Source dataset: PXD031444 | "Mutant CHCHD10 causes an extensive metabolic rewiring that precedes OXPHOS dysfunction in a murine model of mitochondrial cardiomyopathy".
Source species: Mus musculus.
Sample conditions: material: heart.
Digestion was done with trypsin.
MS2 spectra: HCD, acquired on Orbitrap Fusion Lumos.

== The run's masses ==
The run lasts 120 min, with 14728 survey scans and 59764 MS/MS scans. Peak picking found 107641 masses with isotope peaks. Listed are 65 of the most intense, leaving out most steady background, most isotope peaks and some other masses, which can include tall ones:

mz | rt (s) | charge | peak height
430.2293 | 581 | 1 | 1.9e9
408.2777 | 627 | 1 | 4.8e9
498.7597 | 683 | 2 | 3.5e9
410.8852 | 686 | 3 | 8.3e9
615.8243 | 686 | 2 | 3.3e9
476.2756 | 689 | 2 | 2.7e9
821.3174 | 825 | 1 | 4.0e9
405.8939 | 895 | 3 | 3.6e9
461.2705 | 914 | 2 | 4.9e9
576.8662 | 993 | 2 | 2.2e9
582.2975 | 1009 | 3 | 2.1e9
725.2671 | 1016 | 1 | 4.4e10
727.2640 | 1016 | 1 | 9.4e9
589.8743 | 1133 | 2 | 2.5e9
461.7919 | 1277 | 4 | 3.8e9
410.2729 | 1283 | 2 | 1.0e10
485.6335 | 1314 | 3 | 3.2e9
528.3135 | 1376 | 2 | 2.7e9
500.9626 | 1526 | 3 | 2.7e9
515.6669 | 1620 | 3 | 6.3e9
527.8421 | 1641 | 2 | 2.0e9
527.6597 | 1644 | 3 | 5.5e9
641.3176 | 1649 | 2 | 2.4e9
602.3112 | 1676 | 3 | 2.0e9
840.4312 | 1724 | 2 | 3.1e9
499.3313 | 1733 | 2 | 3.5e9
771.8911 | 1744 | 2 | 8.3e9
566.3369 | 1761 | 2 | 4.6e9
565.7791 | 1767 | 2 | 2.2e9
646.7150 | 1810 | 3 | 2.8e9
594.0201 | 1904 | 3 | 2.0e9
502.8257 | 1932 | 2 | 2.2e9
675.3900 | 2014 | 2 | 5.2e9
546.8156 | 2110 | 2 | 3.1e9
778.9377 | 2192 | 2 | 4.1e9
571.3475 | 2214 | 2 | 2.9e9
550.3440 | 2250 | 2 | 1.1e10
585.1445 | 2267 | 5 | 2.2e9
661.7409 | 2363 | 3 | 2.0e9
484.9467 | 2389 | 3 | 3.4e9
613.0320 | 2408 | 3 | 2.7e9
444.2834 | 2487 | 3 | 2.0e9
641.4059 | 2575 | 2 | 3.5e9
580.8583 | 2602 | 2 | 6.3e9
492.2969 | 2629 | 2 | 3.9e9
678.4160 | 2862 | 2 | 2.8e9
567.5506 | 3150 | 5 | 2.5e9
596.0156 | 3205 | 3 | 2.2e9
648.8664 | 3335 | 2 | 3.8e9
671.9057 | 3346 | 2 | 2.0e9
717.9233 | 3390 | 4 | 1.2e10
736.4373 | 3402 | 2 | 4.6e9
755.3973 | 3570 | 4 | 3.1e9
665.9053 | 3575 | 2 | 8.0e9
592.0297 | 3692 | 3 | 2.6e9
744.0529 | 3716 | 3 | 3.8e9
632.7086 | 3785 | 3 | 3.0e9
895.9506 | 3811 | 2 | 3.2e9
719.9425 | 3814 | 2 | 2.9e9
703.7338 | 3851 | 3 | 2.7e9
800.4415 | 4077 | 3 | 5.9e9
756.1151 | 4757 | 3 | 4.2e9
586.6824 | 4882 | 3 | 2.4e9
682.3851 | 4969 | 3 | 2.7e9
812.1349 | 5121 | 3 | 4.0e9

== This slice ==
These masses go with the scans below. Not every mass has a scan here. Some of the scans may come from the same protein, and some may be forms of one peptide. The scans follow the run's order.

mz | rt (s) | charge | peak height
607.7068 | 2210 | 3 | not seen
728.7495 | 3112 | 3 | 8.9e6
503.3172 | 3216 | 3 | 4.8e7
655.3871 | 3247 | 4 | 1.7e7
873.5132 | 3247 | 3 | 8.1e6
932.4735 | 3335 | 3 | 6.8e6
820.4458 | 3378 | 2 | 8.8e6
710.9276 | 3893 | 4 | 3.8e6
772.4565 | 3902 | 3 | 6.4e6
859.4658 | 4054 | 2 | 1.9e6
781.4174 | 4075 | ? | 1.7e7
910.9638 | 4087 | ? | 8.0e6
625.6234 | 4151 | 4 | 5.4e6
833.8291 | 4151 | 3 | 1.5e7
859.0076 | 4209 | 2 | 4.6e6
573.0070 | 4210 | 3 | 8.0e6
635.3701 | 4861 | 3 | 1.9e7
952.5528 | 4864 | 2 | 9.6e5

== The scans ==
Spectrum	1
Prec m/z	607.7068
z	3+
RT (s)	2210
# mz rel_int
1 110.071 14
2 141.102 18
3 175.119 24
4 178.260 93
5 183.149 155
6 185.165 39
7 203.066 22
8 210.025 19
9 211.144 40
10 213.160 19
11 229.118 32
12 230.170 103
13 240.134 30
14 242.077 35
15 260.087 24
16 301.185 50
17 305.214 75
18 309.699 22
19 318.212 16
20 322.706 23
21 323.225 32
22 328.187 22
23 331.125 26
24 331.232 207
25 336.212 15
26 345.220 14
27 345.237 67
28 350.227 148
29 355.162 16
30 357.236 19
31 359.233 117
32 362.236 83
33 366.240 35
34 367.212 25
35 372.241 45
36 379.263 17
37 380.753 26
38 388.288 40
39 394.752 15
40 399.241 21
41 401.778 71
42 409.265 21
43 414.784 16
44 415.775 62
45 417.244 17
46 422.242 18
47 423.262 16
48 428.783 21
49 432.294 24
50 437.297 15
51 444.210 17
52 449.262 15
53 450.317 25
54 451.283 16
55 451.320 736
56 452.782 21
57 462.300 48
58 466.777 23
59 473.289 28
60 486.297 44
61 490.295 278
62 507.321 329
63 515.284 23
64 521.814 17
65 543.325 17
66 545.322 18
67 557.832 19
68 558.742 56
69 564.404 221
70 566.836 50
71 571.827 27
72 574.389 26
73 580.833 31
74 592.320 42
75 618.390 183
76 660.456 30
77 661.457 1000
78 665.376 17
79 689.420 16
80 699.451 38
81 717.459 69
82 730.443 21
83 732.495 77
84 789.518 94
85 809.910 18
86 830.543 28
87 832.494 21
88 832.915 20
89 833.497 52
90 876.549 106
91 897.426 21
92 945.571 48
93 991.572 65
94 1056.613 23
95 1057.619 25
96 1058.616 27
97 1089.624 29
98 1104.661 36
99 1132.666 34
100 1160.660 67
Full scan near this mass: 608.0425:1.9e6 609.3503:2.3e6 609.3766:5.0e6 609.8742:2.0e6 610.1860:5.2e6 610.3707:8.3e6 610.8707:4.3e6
What each peak is: 451.320: y1, 564.404: y2, 661.457: y3, 331.232: y3(2+), 732.495: y4, 789.518: y5, 876.549: y6, 991.572: y7, 1104.661: y8, 618.390: b3, 309.699: b3(2+), 717.459: b4, 359.233: b4(2+), 830.543: b5, 415.775: b5(2+), 945.571: b6, 473.289: b6(2+), 1089.624: b8, 1160.660: b9, 580.833: b9(2+), 301.185: b3-17(2+), 699.451: b4-18, 350.227: b4-18(2+), 571.827: b9-18(2+), 1132.666: a9, 183.149: internal-PI-28, 185.165: internal-VL-28, 203.066: internal-DS, 211.144: internal-PI, 213.160: internal-VL, 229.118: internal-LD, 242.077: internal-DSG-18, 260.087: internal-DSG, 328.187: internal-VLD, 331.125: internal-DSGA, 305.214: tag ion
What it could be:
* GQK[+304.2071]VLDSGAPIK[+304.2071]: near certain
Protein: ATP synthase F(1) complex catalytic subunit beta, mitochondrial (Atp5f1b, P56480)

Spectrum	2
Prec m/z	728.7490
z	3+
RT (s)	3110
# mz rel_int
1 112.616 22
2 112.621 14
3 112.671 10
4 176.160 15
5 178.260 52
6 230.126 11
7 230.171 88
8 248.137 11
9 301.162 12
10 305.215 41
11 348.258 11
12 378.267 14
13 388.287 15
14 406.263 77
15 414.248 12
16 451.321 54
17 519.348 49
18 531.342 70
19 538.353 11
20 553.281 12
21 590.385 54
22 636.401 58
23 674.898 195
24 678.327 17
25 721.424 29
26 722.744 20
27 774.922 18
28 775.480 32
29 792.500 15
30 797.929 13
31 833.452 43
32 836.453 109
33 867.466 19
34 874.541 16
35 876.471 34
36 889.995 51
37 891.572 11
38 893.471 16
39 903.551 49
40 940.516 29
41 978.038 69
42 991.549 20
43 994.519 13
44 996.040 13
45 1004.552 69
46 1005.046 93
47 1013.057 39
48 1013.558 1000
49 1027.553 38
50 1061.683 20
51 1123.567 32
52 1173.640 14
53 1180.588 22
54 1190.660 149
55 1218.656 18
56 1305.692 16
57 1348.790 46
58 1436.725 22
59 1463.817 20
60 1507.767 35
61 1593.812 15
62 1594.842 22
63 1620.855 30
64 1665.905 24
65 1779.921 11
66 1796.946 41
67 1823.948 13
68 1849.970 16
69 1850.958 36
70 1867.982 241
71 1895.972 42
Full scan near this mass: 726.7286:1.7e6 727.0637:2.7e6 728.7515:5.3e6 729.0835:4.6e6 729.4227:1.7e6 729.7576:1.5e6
What each peak is: 451.321: y1, 636.401: y3, 792.500: y4, 891.572: y5, 1061.683: y7, 531.342: y7(2+), 1348.790: y10, 674.898: y10(2+), 1463.817: y11, 1594.842: y12, 797.929: y12(2+), 1665.905: y13, 833.452: y13(2+), 889.995: y14(2+), 406.263: b1, 519.348: b2, 590.385: b3, 721.424: b4, 836.453: b5, 893.471: b6, 994.519: b7, 1123.567: b8, 1180.588: b9, 774.922: b12(2+), 867.466: b14(2+), 775.480: y4-17, 874.541: y5-17, 378.267: a1, 722.744: precursor-18(3+), 305.215: tag ion
What it could be:
* [+304.2071]-TIAMDGTEGLVRGQK[+304.2071]: near certain
Protein: ATP synthase F(1) complex catalytic subunit beta, mitochondrial (Atp5f1b, P56480)

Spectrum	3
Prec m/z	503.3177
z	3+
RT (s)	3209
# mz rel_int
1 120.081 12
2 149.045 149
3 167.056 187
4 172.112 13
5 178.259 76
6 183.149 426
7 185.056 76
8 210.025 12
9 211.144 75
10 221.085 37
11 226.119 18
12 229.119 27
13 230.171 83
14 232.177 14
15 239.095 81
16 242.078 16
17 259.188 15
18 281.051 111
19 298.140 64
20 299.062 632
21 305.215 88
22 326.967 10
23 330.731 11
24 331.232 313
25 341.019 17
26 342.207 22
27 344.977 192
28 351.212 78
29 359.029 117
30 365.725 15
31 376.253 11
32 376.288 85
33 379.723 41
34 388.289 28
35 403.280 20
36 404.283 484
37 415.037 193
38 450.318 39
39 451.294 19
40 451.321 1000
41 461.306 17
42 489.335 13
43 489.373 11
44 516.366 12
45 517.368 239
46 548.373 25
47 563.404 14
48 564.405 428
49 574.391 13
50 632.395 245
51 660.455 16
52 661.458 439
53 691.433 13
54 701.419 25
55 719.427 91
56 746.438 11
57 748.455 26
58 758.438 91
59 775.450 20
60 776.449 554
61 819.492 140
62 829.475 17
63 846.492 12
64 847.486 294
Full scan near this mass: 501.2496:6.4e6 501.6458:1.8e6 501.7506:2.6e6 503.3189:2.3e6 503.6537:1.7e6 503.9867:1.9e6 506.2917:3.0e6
Relative to scan 1, this peptide measures about 313.17 Da lighter. Recurring here: scan 1's y1, y2, y3 and y3(2+). Shifted by that mass: that scan's b4 to 404.283 (b1 here), b5 to 517.368 (b2 here), b6 to 632.395 (b3 here), b8 to 776.449 (b5 here), b9 to 847.486 (b6 here).
What each peak is: 451.321: y1, 564.405: y2, 661.458: y3, 331.232: y3(2+), 404.283: b1, 517.368: b2, 632.395: b3, 719.427: b4, 776.449: b5, 847.486: b6, 701.419: b4-18, 758.438: b5-18, 829.475: b6-18, 376.288: a1, 489.373: a2, 691.433: a4, 748.455: a5, 819.492: a6, 183.149: internal-PI-28, 211.144: internal-PI, 226.119: internal-GAP, 229.119: internal-LD, 305.215: tag ion
What it could be:
* [+304.2071]-VLDSGAPIK[+304.2071]: near certain
Protein: ATP synthase F(1) complex catalytic subunit beta, mitochondrial (Atp5f1b, P56480)

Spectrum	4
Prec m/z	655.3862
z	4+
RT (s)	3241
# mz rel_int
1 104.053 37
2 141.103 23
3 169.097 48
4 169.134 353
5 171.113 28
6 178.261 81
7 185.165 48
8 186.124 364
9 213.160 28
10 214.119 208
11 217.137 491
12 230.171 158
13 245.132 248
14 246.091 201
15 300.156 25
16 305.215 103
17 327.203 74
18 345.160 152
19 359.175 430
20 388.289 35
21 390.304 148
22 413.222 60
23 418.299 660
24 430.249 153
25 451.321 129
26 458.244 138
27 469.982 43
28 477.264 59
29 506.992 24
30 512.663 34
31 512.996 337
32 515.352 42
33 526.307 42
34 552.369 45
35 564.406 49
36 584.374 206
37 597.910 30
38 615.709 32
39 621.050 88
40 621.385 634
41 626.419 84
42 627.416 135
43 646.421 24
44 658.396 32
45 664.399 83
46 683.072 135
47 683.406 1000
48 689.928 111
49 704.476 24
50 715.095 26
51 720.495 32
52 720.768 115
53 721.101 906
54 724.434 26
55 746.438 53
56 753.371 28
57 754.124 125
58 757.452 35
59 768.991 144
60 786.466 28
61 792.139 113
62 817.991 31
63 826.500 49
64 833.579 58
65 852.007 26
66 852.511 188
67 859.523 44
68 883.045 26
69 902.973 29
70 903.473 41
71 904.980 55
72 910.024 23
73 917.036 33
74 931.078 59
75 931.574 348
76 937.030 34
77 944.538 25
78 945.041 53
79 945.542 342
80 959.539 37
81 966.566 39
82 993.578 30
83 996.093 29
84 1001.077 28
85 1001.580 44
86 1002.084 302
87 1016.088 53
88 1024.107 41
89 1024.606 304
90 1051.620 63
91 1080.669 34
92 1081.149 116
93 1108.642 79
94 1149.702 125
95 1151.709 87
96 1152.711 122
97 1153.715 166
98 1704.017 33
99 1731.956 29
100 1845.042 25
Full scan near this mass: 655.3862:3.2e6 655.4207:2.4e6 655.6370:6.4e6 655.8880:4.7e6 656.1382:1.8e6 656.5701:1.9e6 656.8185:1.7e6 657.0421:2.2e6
What each peak is: 451.321: y1, 552.369: y2, 597.910: y5(2+), 626.419: y6(2+), 704.476: y7(2+), 469.982: y7(3+), 768.991: y8(2+), 512.996: y8(3+), 826.500: y9(2+), 883.045: y10(2+), 931.574: y11(2+), 621.385: y11(3+), 996.093: y12(2+), 664.399: y12(3+), 1024.606: y13(2+), 683.406: y13(3+), 1081.149: y14(2+), 721.101: y14(3+), 754.124: y15(3+), 792.139: y16(3+), 245.132: b2, 359.175: b3, 458.244: b4, 817.991: y9-17(2+), 1016.088: y13-17(2+), 217.137: a2, 430.249: a4, 171.113: internal-IG, 185.165: internal-VI-28, 186.124: internal-NV-28, 213.160: internal-VI, 214.119: internal-NV, 246.091: internal-MN, 300.156: internal-IGE, 327.203: internal-NVI, 345.160: internal-MNV, 104.053: imm. M, 305.215: tag ion
What it could be:
* IMNVIGEPIDERGPIK[+304.2071]TK[+304.2071]: near certain
Protein: ATP synthase F(1) complex catalytic subunit beta, mitochondrial (Atp5f1b, P56480)

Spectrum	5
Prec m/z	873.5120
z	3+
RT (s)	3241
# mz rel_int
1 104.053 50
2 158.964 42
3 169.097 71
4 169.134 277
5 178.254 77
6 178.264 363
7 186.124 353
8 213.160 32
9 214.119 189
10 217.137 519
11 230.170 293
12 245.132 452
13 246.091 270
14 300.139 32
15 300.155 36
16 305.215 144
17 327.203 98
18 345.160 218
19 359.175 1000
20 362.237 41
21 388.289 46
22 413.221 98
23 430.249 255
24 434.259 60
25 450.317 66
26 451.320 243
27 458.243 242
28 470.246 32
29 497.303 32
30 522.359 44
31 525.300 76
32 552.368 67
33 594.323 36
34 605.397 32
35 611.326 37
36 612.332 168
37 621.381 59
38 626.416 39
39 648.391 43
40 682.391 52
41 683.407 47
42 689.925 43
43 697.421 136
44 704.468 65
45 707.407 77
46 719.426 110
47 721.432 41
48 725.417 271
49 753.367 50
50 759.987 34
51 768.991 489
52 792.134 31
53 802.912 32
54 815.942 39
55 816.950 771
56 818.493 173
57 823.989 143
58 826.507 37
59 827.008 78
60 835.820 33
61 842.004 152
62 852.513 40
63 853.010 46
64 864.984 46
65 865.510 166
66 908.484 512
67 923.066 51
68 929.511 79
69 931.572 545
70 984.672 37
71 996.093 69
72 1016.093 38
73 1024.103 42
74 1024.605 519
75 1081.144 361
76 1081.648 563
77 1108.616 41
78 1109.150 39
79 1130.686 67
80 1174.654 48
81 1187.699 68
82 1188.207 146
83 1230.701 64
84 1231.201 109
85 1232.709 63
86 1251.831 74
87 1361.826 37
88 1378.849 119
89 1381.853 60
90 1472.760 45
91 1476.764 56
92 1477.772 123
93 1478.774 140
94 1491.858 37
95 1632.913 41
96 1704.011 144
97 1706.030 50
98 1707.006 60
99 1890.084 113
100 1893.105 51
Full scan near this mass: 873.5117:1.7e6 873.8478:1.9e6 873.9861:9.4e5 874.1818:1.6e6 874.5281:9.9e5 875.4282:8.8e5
Same neutral mass as scan 4, at another charge and at about the same time. Recurring here: that scan's y7(2+), y8(2+), y9(2+), y11(2+), y12(2+), y13(2+), y14(2+) and y16(3+).
What each peak is: 451.320: y1, 552.368: y2, 984.672: y3, 1251.831: y6, 626.416: y6(2+), 704.468: y7(2+), 768.991: y8(2+), 826.507: y9(2+), 931.572: y11(2+), 996.093: y12(2+), 1024.605: y13(2+), 1081.144: y14(2+), 1130.686: y15(2+), 1187.699: y16(2+), 792.134: y16(3+), 835.820: y17(3+), 245.132: b2, 359.175: b3, 458.243: b4, 759.987: y8-18(2+), 923.066: y11-17(2+), 1016.093: y13-17(2+), 611.326: b6-17, 217.137: a2, 430.249: a4, 300.155: internal-IGE, 327.203: internal-NVI, 345.160: internal-MNV, 104.053: imm. M, 305.215: tag ion, 1081.648: y14(2+) M+1, 1188.207: y16(2+) M+1
What it could be:
* IMNVIGEPIDERGPIK[+304.2071]TK[+304.2071]: near certain
Protein: ATP synthase F(1) complex catalytic subunit beta, mitochondrial (Atp5f1b, P56480)

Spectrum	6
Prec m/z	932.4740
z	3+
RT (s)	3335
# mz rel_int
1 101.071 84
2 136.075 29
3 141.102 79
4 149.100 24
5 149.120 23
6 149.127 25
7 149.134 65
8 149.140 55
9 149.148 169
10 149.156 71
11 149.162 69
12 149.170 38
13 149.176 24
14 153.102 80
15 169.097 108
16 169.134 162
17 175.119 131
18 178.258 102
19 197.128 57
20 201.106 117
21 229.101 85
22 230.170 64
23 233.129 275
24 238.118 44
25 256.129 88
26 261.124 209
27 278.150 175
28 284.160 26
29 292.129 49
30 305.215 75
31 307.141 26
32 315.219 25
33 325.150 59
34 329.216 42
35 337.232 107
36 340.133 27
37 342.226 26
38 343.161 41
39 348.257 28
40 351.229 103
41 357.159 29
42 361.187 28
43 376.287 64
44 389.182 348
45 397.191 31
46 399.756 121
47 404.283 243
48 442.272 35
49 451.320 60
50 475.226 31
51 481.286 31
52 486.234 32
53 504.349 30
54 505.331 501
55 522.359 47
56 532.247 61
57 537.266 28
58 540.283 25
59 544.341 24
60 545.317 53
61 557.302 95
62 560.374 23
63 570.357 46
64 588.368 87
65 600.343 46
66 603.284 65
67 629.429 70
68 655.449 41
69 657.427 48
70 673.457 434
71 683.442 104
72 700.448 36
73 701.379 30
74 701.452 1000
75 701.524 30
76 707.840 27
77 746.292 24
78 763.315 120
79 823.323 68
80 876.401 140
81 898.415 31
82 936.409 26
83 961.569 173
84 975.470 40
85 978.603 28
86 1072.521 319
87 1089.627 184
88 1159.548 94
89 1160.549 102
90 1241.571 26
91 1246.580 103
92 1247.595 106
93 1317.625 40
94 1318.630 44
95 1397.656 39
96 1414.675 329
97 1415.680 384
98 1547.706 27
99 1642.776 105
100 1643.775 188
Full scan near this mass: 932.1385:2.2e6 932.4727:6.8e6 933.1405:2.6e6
What each peak is: 175.119: y1, 475.226: y4, 238.118: y4(2+), 532.247: y5, 603.284: y6, 763.315: y7, 876.401: y8, 975.470: y9, 1072.521: y10, 1159.548: y11, 1246.580: y12, 1317.625: y13, 1414.675: y14, 707.840: y14(2+), 1642.776: y16, 404.283: b1, 746.292: y7-17, 1397.656: y14-17, 588.368: b3-64, 701.452: b4-64, 961.569: b6-64, 1089.627: b7-64, 376.287: a1, 256.129: internal-PAS, 284.160: internal-SPV, 343.161: internal-PASS, 357.159: internal-QPM, 389.182: internal-PYQ, 397.191: internal-PMPA, 486.234: internal-PYQP, 101.071: imm. Q, 136.075: imm. Y, 305.215: tag ion, 1160.549: y11 M+1, 1318.630: y13 M+1, 1415.680: y14 M+1, 1643.775: y16 M+1
What it could be:
* [+304.2071]-VM[+15.9949]TIPYQPMPASSPVIC[+57.0215]AGGQDR: very likely
* [+304.2071]-VMTIPYQPM[+15.9949]PASSPVIC[+57.0215]AGGQDR: long shot
The fragments leave the site open.
Protein: Poly(rC)-binding protein 1 (Pcbp1, P60335)

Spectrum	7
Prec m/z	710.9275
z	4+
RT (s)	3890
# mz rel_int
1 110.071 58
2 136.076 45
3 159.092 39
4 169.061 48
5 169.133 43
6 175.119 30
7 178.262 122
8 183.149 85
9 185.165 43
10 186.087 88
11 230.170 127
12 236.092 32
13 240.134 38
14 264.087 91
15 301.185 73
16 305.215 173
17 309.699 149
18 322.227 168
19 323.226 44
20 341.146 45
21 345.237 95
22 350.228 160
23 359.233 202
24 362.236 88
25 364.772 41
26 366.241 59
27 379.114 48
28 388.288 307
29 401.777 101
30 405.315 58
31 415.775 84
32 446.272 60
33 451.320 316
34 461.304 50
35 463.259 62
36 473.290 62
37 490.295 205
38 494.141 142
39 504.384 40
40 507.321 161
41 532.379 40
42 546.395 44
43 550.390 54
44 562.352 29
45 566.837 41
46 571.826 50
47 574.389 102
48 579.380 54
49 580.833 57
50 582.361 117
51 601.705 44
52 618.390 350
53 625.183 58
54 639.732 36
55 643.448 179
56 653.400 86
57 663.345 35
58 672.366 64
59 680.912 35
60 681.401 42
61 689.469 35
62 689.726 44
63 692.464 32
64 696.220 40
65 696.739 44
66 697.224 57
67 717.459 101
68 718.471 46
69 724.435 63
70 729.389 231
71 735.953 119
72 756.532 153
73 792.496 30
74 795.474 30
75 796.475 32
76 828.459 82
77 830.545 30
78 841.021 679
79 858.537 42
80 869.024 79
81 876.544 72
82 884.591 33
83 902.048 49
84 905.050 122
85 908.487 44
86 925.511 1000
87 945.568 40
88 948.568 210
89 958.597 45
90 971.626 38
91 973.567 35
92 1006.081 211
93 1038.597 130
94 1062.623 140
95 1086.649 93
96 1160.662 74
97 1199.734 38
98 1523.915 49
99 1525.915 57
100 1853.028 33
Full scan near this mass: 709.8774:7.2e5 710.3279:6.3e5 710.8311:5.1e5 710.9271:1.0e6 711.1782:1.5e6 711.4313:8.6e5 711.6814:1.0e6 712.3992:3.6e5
Compared with scan 1, the neutral mass is about 1019.58 Da heavier. The peaks in common include scan 1's b4, b4(2+), b5, b5(2+), b6, b6(2+), b9 and b9(2+). Moved by the same mass, divided by the ion's charge: that scan's y3(2+) to 841.021 (y13(2+) here).
What each peak is: 175.119: y1, 446.272: y4, 672.366: y6, 729.389: y7, 828.459: y8, 925.511: y9, 463.259: y9(2+), 1038.597: y10, 735.953: y11(2+), 792.496: y12(2+), 841.021: y13(2+), 876.544: y14(2+), 905.050: y15(2+), 948.568: y16(2+), 1006.081: y17(2+), 1062.623: y18(2+), 186.087: b2, 618.390: b3, 309.699: b3(2+), 717.459: b4, 359.233: b4(2+), 830.545: b5, 415.775: b5(2+), 945.568: b6, 473.290: b6(2+), 1160.662: b9, 580.833: b9(2+), 902.048: b12(2+), 601.705: b12(3+), 958.597: b13(2+), 908.487: y9-17, 169.061: b2-17, 301.185: b3-17(2+), 350.228: b4-18(2+), 571.826: b9-18(2+), 504.384: internal-K[+304.2071]V-28, 532.379: internal-K[+304.2071]V, 546.395: internal-IK[+304.2071], 643.448: internal-PIK[+304.2071], 756.532: internal-PIK[+304.2071]I, 305.215: tag ion
What it could be:
* GQK[+304.2071]VLDSGAPIK[+304.2071]IPVGPETLGR: near certain
Protein: ATP synthase F(1) complex catalytic subunit beta, mitochondrial (Atp5f1b, P56480)

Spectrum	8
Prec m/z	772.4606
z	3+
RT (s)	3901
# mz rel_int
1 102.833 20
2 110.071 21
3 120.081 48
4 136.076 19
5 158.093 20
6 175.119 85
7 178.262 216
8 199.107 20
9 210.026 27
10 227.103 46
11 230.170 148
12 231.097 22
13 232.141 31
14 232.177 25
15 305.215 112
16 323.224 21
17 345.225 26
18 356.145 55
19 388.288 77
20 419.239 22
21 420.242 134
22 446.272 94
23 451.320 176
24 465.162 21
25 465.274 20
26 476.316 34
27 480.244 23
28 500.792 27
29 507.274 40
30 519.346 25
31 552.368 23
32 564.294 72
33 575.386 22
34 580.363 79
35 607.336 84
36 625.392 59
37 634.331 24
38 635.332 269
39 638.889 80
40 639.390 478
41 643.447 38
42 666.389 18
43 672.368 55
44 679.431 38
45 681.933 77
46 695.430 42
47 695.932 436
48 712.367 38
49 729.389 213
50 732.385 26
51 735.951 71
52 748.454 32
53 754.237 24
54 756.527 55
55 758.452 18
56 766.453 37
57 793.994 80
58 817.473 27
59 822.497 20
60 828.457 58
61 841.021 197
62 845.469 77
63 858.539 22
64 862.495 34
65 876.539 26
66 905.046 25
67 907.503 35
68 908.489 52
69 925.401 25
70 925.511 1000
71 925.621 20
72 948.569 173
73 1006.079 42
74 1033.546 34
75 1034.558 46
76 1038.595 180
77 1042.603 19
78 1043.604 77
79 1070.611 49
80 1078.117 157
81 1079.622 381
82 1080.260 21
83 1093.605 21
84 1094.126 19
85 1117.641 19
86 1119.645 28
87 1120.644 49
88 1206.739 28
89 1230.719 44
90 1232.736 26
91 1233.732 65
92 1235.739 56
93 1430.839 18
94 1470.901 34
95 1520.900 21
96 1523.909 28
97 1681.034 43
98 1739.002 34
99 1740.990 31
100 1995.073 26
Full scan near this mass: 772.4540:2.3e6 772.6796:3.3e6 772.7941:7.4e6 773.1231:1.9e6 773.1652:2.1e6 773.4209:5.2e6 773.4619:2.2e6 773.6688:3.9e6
Relative to scan 7, this peptide measures about 525.32 Da lighter. Shared peaks include that scan's y8, y9, y10, y11(2+), y13(2+), y14(2+), y15(2+) and y16(2+). Shifted by that mass, divided by the ion's charge: that scan's b6 to 420.242 (b1 here), b9 to 635.332 (b4 here), b12(2+) to 639.390 (b7(2+) here), b13(2+) to 695.932 (b8(2+) here).
What each peak is: 175.119: y1, 232.141: y2, 345.225: y3, 446.272: y4, 672.368: y6, 729.389: y7, 828.457: y8, 925.511: y9, 1038.595: y10, 1470.901: y11, 735.951: y11(2+), 1681.034: y13, 841.021: y13(2+), 876.539: y14(2+), 905.046: y15(2+), 948.569: y16(2+), 420.242: b1, 507.274: b2, 564.294: b3, 635.332: b4, 732.385: b5, 845.469: b6, 639.390: b7(2+), 695.932: b8(2+), 793.994: b10(2+), 822.497: b11(2+), 158.093: y1-17, 712.367: y7-17, 907.503: y9-18, 908.489: y9-17, 607.336: a4, 817.473: a6, 766.453: precursor-18(3+), 199.107: internal-PE-28, 227.103: internal-PE, 231.097: internal-ET, 480.244: internal-PVGPE, 643.447: internal-PIK[+304.2071], 756.527: internal-PIK[+304.2071]I, 305.215: tag ion
What it could be:
* [+304.2071]-DSGAPIK[+304.2071]IPVGPETLGR: near certain
Protein: ATP synthase F(1) complex catalytic subunit beta, mitochondrial (Atp5f1b, P56480)

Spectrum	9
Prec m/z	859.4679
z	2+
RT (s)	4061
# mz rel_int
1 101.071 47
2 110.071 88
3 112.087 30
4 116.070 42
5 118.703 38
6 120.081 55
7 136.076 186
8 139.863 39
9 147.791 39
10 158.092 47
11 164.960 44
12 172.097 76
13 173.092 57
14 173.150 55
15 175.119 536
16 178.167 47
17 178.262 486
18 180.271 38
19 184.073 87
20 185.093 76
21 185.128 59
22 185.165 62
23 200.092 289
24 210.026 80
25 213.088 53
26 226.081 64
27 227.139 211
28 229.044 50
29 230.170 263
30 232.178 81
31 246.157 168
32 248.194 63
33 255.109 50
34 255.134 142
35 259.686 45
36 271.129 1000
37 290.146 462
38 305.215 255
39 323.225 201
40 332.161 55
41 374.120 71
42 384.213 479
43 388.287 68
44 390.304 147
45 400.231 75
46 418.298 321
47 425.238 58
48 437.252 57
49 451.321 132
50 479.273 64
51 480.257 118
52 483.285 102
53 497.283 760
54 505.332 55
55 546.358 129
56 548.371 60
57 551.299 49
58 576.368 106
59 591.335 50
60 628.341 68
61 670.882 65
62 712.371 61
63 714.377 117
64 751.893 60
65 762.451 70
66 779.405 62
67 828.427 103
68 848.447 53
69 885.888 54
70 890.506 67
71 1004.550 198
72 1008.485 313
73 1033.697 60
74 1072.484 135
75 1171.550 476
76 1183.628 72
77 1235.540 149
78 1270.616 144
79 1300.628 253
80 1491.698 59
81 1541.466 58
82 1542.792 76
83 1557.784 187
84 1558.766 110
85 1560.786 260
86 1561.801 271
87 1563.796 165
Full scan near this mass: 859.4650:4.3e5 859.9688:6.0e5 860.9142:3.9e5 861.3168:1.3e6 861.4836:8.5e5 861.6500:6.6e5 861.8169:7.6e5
What each peak is: 175.119: y1, 290.146: y2, 714.377: y6, 828.427: y7, 1300.628: y11, 418.298: b1, 505.332: b2, 576.368: b3, 762.451: b4, 890.506: b5, 1004.550: b6, 158.092: y1-17, 390.304: a1, 548.371: a3, 425.238: internal-PVLD, 101.071: imm. Q, 112.087: imm. R-17, 305.215: tag ion
What it could be:
* [+304.2071]-ISAWQNPVLDDR: near certain
Protein: Non-lysosomal glucosylceramidase (Gba2, Q69ZF3)

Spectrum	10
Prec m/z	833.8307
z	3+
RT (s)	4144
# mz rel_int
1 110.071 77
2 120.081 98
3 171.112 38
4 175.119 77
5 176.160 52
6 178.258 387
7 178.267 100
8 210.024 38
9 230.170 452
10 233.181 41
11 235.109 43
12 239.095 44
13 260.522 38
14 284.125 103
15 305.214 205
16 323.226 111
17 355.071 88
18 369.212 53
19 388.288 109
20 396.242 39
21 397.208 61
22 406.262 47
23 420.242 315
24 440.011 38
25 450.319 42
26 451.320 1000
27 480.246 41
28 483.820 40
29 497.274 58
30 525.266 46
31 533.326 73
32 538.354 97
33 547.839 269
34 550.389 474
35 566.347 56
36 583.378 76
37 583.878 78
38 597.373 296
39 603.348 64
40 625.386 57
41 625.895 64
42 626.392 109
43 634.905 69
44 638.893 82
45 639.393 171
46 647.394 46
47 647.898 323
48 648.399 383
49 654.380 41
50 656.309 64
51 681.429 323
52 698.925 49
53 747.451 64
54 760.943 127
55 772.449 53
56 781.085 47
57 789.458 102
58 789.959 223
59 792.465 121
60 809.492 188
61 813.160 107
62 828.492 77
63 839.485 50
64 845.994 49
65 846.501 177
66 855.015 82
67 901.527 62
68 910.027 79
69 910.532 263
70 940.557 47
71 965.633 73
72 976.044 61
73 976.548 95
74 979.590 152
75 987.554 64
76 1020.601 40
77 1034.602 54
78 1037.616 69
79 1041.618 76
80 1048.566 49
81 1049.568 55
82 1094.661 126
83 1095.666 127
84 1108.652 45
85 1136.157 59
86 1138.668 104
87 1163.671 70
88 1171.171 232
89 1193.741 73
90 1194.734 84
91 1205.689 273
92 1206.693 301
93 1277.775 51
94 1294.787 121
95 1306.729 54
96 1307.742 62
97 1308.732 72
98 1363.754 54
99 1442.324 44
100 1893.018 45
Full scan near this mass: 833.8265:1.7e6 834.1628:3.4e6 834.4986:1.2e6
What each peak is: 451.320: y1, 550.389: y2, 681.429: y3, 809.492: y4, 979.590: y6, 1205.689: y8, 603.348: y8(2+), 1306.729: y9, 420.242: b1, 533.326: b2, 965.633: b3, 1094.661: b4, 547.839: b4(2+), 1193.741: b5, 597.373: b5(2+), 1294.787: b6, 647.898: b6(2+), 760.943: b8(2+), 789.458: b9(2+), 845.994: b10(2+), 910.027: b11(2+), 792.465: y4-17, 638.893: b6-18(2+), 171.112: internal-GL, 284.125: internal-PEG, 397.208: internal-PEGL, 525.266: internal-PEGLQ, 656.309: internal-PEGLQM, 305.214: tag ion, 648.399: b6(2+) M+1, 1095.666: b4 M+1, 1194.734: b5 M+1, 1206.693: y8 M+1, 1307.742: y9 M+1
What it could be:
* [+304.2071]-DLK[+304.2071]EVTPEGLQMVK[+304.2071]: near certain
Protein: Bifunctional phosphoribosylaminoimidazole carboxylase/phosphoribosylaminoimidazole succinocarboxamide synthetase (Paics, Q9DCL9)

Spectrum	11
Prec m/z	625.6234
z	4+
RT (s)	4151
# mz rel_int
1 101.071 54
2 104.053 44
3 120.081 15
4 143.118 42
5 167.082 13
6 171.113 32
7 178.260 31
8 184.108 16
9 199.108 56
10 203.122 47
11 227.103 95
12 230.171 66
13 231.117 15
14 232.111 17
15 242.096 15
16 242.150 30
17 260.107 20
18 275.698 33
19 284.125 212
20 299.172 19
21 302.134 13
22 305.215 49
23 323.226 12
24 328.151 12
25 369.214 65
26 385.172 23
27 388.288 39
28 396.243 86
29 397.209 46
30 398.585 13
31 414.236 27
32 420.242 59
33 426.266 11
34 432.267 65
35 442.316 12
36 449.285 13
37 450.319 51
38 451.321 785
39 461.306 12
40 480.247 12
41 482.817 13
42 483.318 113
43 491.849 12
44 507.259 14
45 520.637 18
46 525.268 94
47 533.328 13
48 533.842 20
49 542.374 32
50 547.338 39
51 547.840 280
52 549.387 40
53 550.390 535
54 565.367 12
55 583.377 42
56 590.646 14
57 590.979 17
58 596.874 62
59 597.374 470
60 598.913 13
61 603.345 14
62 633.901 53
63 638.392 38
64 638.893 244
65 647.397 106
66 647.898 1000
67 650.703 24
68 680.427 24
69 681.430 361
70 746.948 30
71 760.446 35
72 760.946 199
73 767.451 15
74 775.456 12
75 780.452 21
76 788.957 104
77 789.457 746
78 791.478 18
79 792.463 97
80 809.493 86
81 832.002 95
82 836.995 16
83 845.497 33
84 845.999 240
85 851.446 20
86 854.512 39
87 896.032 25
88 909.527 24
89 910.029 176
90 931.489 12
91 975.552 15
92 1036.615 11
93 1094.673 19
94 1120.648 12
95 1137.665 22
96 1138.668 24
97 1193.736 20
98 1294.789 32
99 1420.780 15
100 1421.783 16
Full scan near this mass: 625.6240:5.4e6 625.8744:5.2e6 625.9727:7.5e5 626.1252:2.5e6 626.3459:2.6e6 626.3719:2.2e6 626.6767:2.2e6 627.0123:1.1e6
The same neutral mass as scan 10, at another charge and at about the same time. Recurring here: that scan's b9(2+), b10(2+), b11(2+), y1, y2, y3, y4 and y8(2+).
What each peak is: 451.321: y1, 550.390: y2, 275.698: y2(2+), 681.430: y3, 809.493: y4, 603.345: y8(2+), 420.242: b1, 533.328: b2, 483.318: b3(2+), 1094.673: b4, 547.840: b4(2+), 1193.736: b5, 597.374: b5(2+), 1294.789: b6, 647.898: b6(2+), 760.946: b8(2+), 789.457: b9(2+), 845.999: b10(2+), 910.029: b11(2+), 975.552: b12(2+), 791.478: y4-18, 792.463: y4-17, 638.893: b6-18(2+), 780.452: b9-18(2+), 836.995: b10-18(2+), 143.118: internal-GL-28, 171.113: internal-GL, 199.108: internal-TP, 203.122: internal-MV-28, 227.103: internal-PE, 231.117: internal-MV, 232.111: internal-QM-28, 242.150: internal-LQ, 260.107: internal-QM, 284.125: internal-PEG, 299.172: internal-GLQ, 328.151: internal-TPE, 385.172: internal-TPEG, 397.209: internal-PEGL, 525.268: internal-PEGLQ, 101.071: imm. Q, 104.053: imm. M, 305.215: tag ion
What it could be:
* [+304.2071]-DLK[+304.2071]EVTPEGLQMVK[+304.2071]: near certain
Protein: Bifunctional phosphoribosylaminoimidazole carboxylase/phosphoribosylaminoimidazole succinocarboxamide synthetase (Paics, Q9DCL9)

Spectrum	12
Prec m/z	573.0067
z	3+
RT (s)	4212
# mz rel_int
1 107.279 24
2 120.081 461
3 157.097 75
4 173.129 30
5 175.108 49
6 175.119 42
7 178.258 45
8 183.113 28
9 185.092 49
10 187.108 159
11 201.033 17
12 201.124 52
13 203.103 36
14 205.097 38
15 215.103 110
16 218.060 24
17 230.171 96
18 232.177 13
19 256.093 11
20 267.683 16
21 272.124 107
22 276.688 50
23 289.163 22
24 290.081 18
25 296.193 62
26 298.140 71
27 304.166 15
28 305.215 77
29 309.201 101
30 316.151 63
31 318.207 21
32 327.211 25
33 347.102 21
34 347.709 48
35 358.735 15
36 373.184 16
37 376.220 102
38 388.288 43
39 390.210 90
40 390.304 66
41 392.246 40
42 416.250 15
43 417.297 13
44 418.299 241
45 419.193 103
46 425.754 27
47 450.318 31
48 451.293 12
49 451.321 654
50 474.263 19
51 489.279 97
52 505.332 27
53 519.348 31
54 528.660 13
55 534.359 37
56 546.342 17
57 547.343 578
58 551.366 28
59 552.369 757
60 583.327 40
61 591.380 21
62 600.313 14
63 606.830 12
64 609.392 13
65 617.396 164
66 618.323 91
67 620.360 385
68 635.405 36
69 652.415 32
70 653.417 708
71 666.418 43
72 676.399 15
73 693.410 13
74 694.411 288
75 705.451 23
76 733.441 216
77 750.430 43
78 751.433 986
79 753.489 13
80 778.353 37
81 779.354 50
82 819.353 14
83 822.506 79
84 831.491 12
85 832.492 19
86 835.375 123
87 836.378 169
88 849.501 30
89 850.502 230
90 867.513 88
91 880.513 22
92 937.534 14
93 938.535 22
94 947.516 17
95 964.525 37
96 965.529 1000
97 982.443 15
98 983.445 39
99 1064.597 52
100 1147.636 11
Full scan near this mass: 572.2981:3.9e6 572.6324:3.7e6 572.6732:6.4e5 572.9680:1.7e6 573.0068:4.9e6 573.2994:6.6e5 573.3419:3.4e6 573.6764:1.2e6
What each peak is: 451.321: y1, 552.369: y2, 276.688: y2(2+), 653.417: y3, 327.211: y3(2+), 867.513: y5, 418.299: b1, 547.343: b2, 694.411: b3, 751.433: b4, 850.502: b5, 965.529: b6, 1064.597: b7, 534.359: y2-18, 267.683: y2-18(2+), 635.405: y3-18, 318.207: y3-18(2+), 849.501: y5-18, 676.399: b3-18, 832.492: b5-18, 947.516: b6-18, 1147.636: b8-18, 390.304: a1, 519.348: a2, 666.418: a3, 822.506: a5, 157.097: internal-GV, 173.129: internal-VT-28, 175.108: internal-TT-28, 183.113: internal-VT-18, 185.092: internal-TT-18, 187.108: internal-VD-28, 201.124: internal-VT, 203.103: internal-TT, 205.097: internal-FG, 215.103: internal-VD, 272.124: internal-GVD, 298.140: internal-DVT-18, 304.166: internal-FGV, 316.151: internal-DVT, 419.193: internal-FGVD, 120.081: imm. F, 305.215: tag ion
What it could be:
* [+304.2071]-IEFGVDVTTK[+304.2071]: near certain
Protein: Bifunctional phosphoribosylaminoimidazole carboxylase/phosphoribosylaminoimidazole succinocarboxamide synthetase (Paics, Q9DCL9)
Looks chimeric with: [+304.2071]-SLDLFGC[+57.0215]EVTNR, charge 3, m/z 572.30; its peaks: 175.119: y1, 289.163: y2, 390.210: y3, 489.279: y4, 505.332: b2, 618.323: y5, 620.360: b3, 733.441: b4, 778.353: y6, 835.375: y7, 880.513: b5, 937.534: b6, 982.443: y8

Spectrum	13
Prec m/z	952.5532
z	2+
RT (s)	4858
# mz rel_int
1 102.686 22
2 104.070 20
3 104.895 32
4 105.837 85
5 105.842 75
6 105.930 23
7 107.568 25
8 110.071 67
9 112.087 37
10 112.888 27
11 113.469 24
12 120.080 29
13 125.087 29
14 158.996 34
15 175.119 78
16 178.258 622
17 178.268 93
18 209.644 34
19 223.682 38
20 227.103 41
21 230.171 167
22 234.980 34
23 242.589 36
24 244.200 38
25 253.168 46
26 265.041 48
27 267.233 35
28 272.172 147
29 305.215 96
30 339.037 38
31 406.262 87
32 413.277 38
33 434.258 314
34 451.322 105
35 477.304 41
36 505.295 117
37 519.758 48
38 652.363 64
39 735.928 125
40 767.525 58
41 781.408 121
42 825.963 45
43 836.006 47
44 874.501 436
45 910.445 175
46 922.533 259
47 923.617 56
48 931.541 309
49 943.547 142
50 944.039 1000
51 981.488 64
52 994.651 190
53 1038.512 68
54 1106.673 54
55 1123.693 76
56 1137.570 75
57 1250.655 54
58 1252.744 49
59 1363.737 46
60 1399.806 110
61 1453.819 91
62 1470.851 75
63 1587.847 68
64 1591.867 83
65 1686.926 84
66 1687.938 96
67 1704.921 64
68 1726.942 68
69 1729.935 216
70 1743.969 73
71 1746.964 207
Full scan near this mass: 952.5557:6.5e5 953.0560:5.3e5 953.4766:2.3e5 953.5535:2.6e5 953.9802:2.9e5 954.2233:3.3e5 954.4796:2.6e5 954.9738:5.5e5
What each peak is: 175.119: y1, 272.172: y2, 767.525: y6, 923.617: y8, 994.651: y9, 1123.693: y10, 1252.744: y11, 1399.806: y12, 1470.851: y13, 735.928: y13(2+), 434.258: b1, 505.295: b2, 652.363: b3, 781.408: b4, 910.445: b5, 981.488: b6, 1038.512: b7, 1137.570: b8, 1250.655: b9, 1363.737: b10, 1106.673: y10-17, 1453.819: y13-17, 406.262: a1, 477.304: a2, 943.547: precursor-18(2+), 944.039: precursor-17(2+), 112.087: imm. R-17, 120.080: imm. F, 305.215: tag ion
What it could be:
* [+304.2071]-EAFEEAGVLLLRPR: near certain
Protein: Acyl-coenzyme A diphosphatase NUDT19 (Nudt19, P11930)

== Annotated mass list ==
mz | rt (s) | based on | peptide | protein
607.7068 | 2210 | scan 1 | GQK[+304.2071]VLDSGAPIK[+304.2071] | Atp5f1b
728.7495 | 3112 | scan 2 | [+304.2071]-TIAMDGTEGLVRGQK[+304.2071] | Atp5f1b
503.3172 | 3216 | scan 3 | [+304.2071]-VLDSGAPIK[+304.2071] | Atp5f1b
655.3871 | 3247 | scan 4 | IMNVIGEPIDERGPIK[+304.2071]TK[+304.2071] | Atp5f1b
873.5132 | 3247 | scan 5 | IMNVIGEPIDERGPIK[+304.2071]TK[+304.2071] | Atp5f1b
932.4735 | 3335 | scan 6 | [+304.2071]-VM[+15.9949]TIPYQPMPASSPVIC[+57.0215]AGGQDR (site uncertain) | Pcbp1
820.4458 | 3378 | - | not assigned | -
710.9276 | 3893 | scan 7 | GQK[+304.2071]VLDSGAPIK[+304.2071]IPVGPETLGR | Atp5f1b
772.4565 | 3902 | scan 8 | [+304.2071]-DSGAPIK[+304.2071]IPVGPETLGR | Atp5f1b
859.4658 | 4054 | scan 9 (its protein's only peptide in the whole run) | [+304.2071]-ISAWQNPVLDDR | Gba2 (rests on one peptide)
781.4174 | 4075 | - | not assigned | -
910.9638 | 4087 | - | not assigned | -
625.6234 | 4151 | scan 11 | [+304.2071]-DLK[+304.2071]EVTPEGLQMVK[+304.2071] | Paics
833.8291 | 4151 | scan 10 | [+304.2071]-DLK[+304.2071]EVTPEGLQMVK[+304.2071] | Paics
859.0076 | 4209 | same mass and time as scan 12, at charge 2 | [+304.2071]-IEFGVDVTTK[+304.2071] | Paics
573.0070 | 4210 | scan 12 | [+304.2071]-IEFGVDVTTK[+304.2071] | Paics
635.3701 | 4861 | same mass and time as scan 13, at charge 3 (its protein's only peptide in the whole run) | [+304.2071]-EAFEEAGVLLLRPR | Nudt19 (rests on one peptide)
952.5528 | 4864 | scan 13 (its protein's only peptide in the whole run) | [+304.2071]-EAFEEAGVLLLRPR | Nudt19 (rests on one peptide)

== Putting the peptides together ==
- Scans 1, 2, 3, 4, 5, 7 and 8: 6 peptides of ATP synthase F(1) complex catalytic subunit beta, mitochondrial (Atp5f1b, P56480). These scans cover residues 110-161 of its 529 residues.
- Scans 10, 11 and 12: 2 peptides of Bifunctional phosphoribosylaminoimidazole carboxylase/phosphoribosylaminoimidazole succinocarboxamide synthetase (Paics, Q9DCL9). These scans cover residues 192-201 and 233-246 of its 425 residues.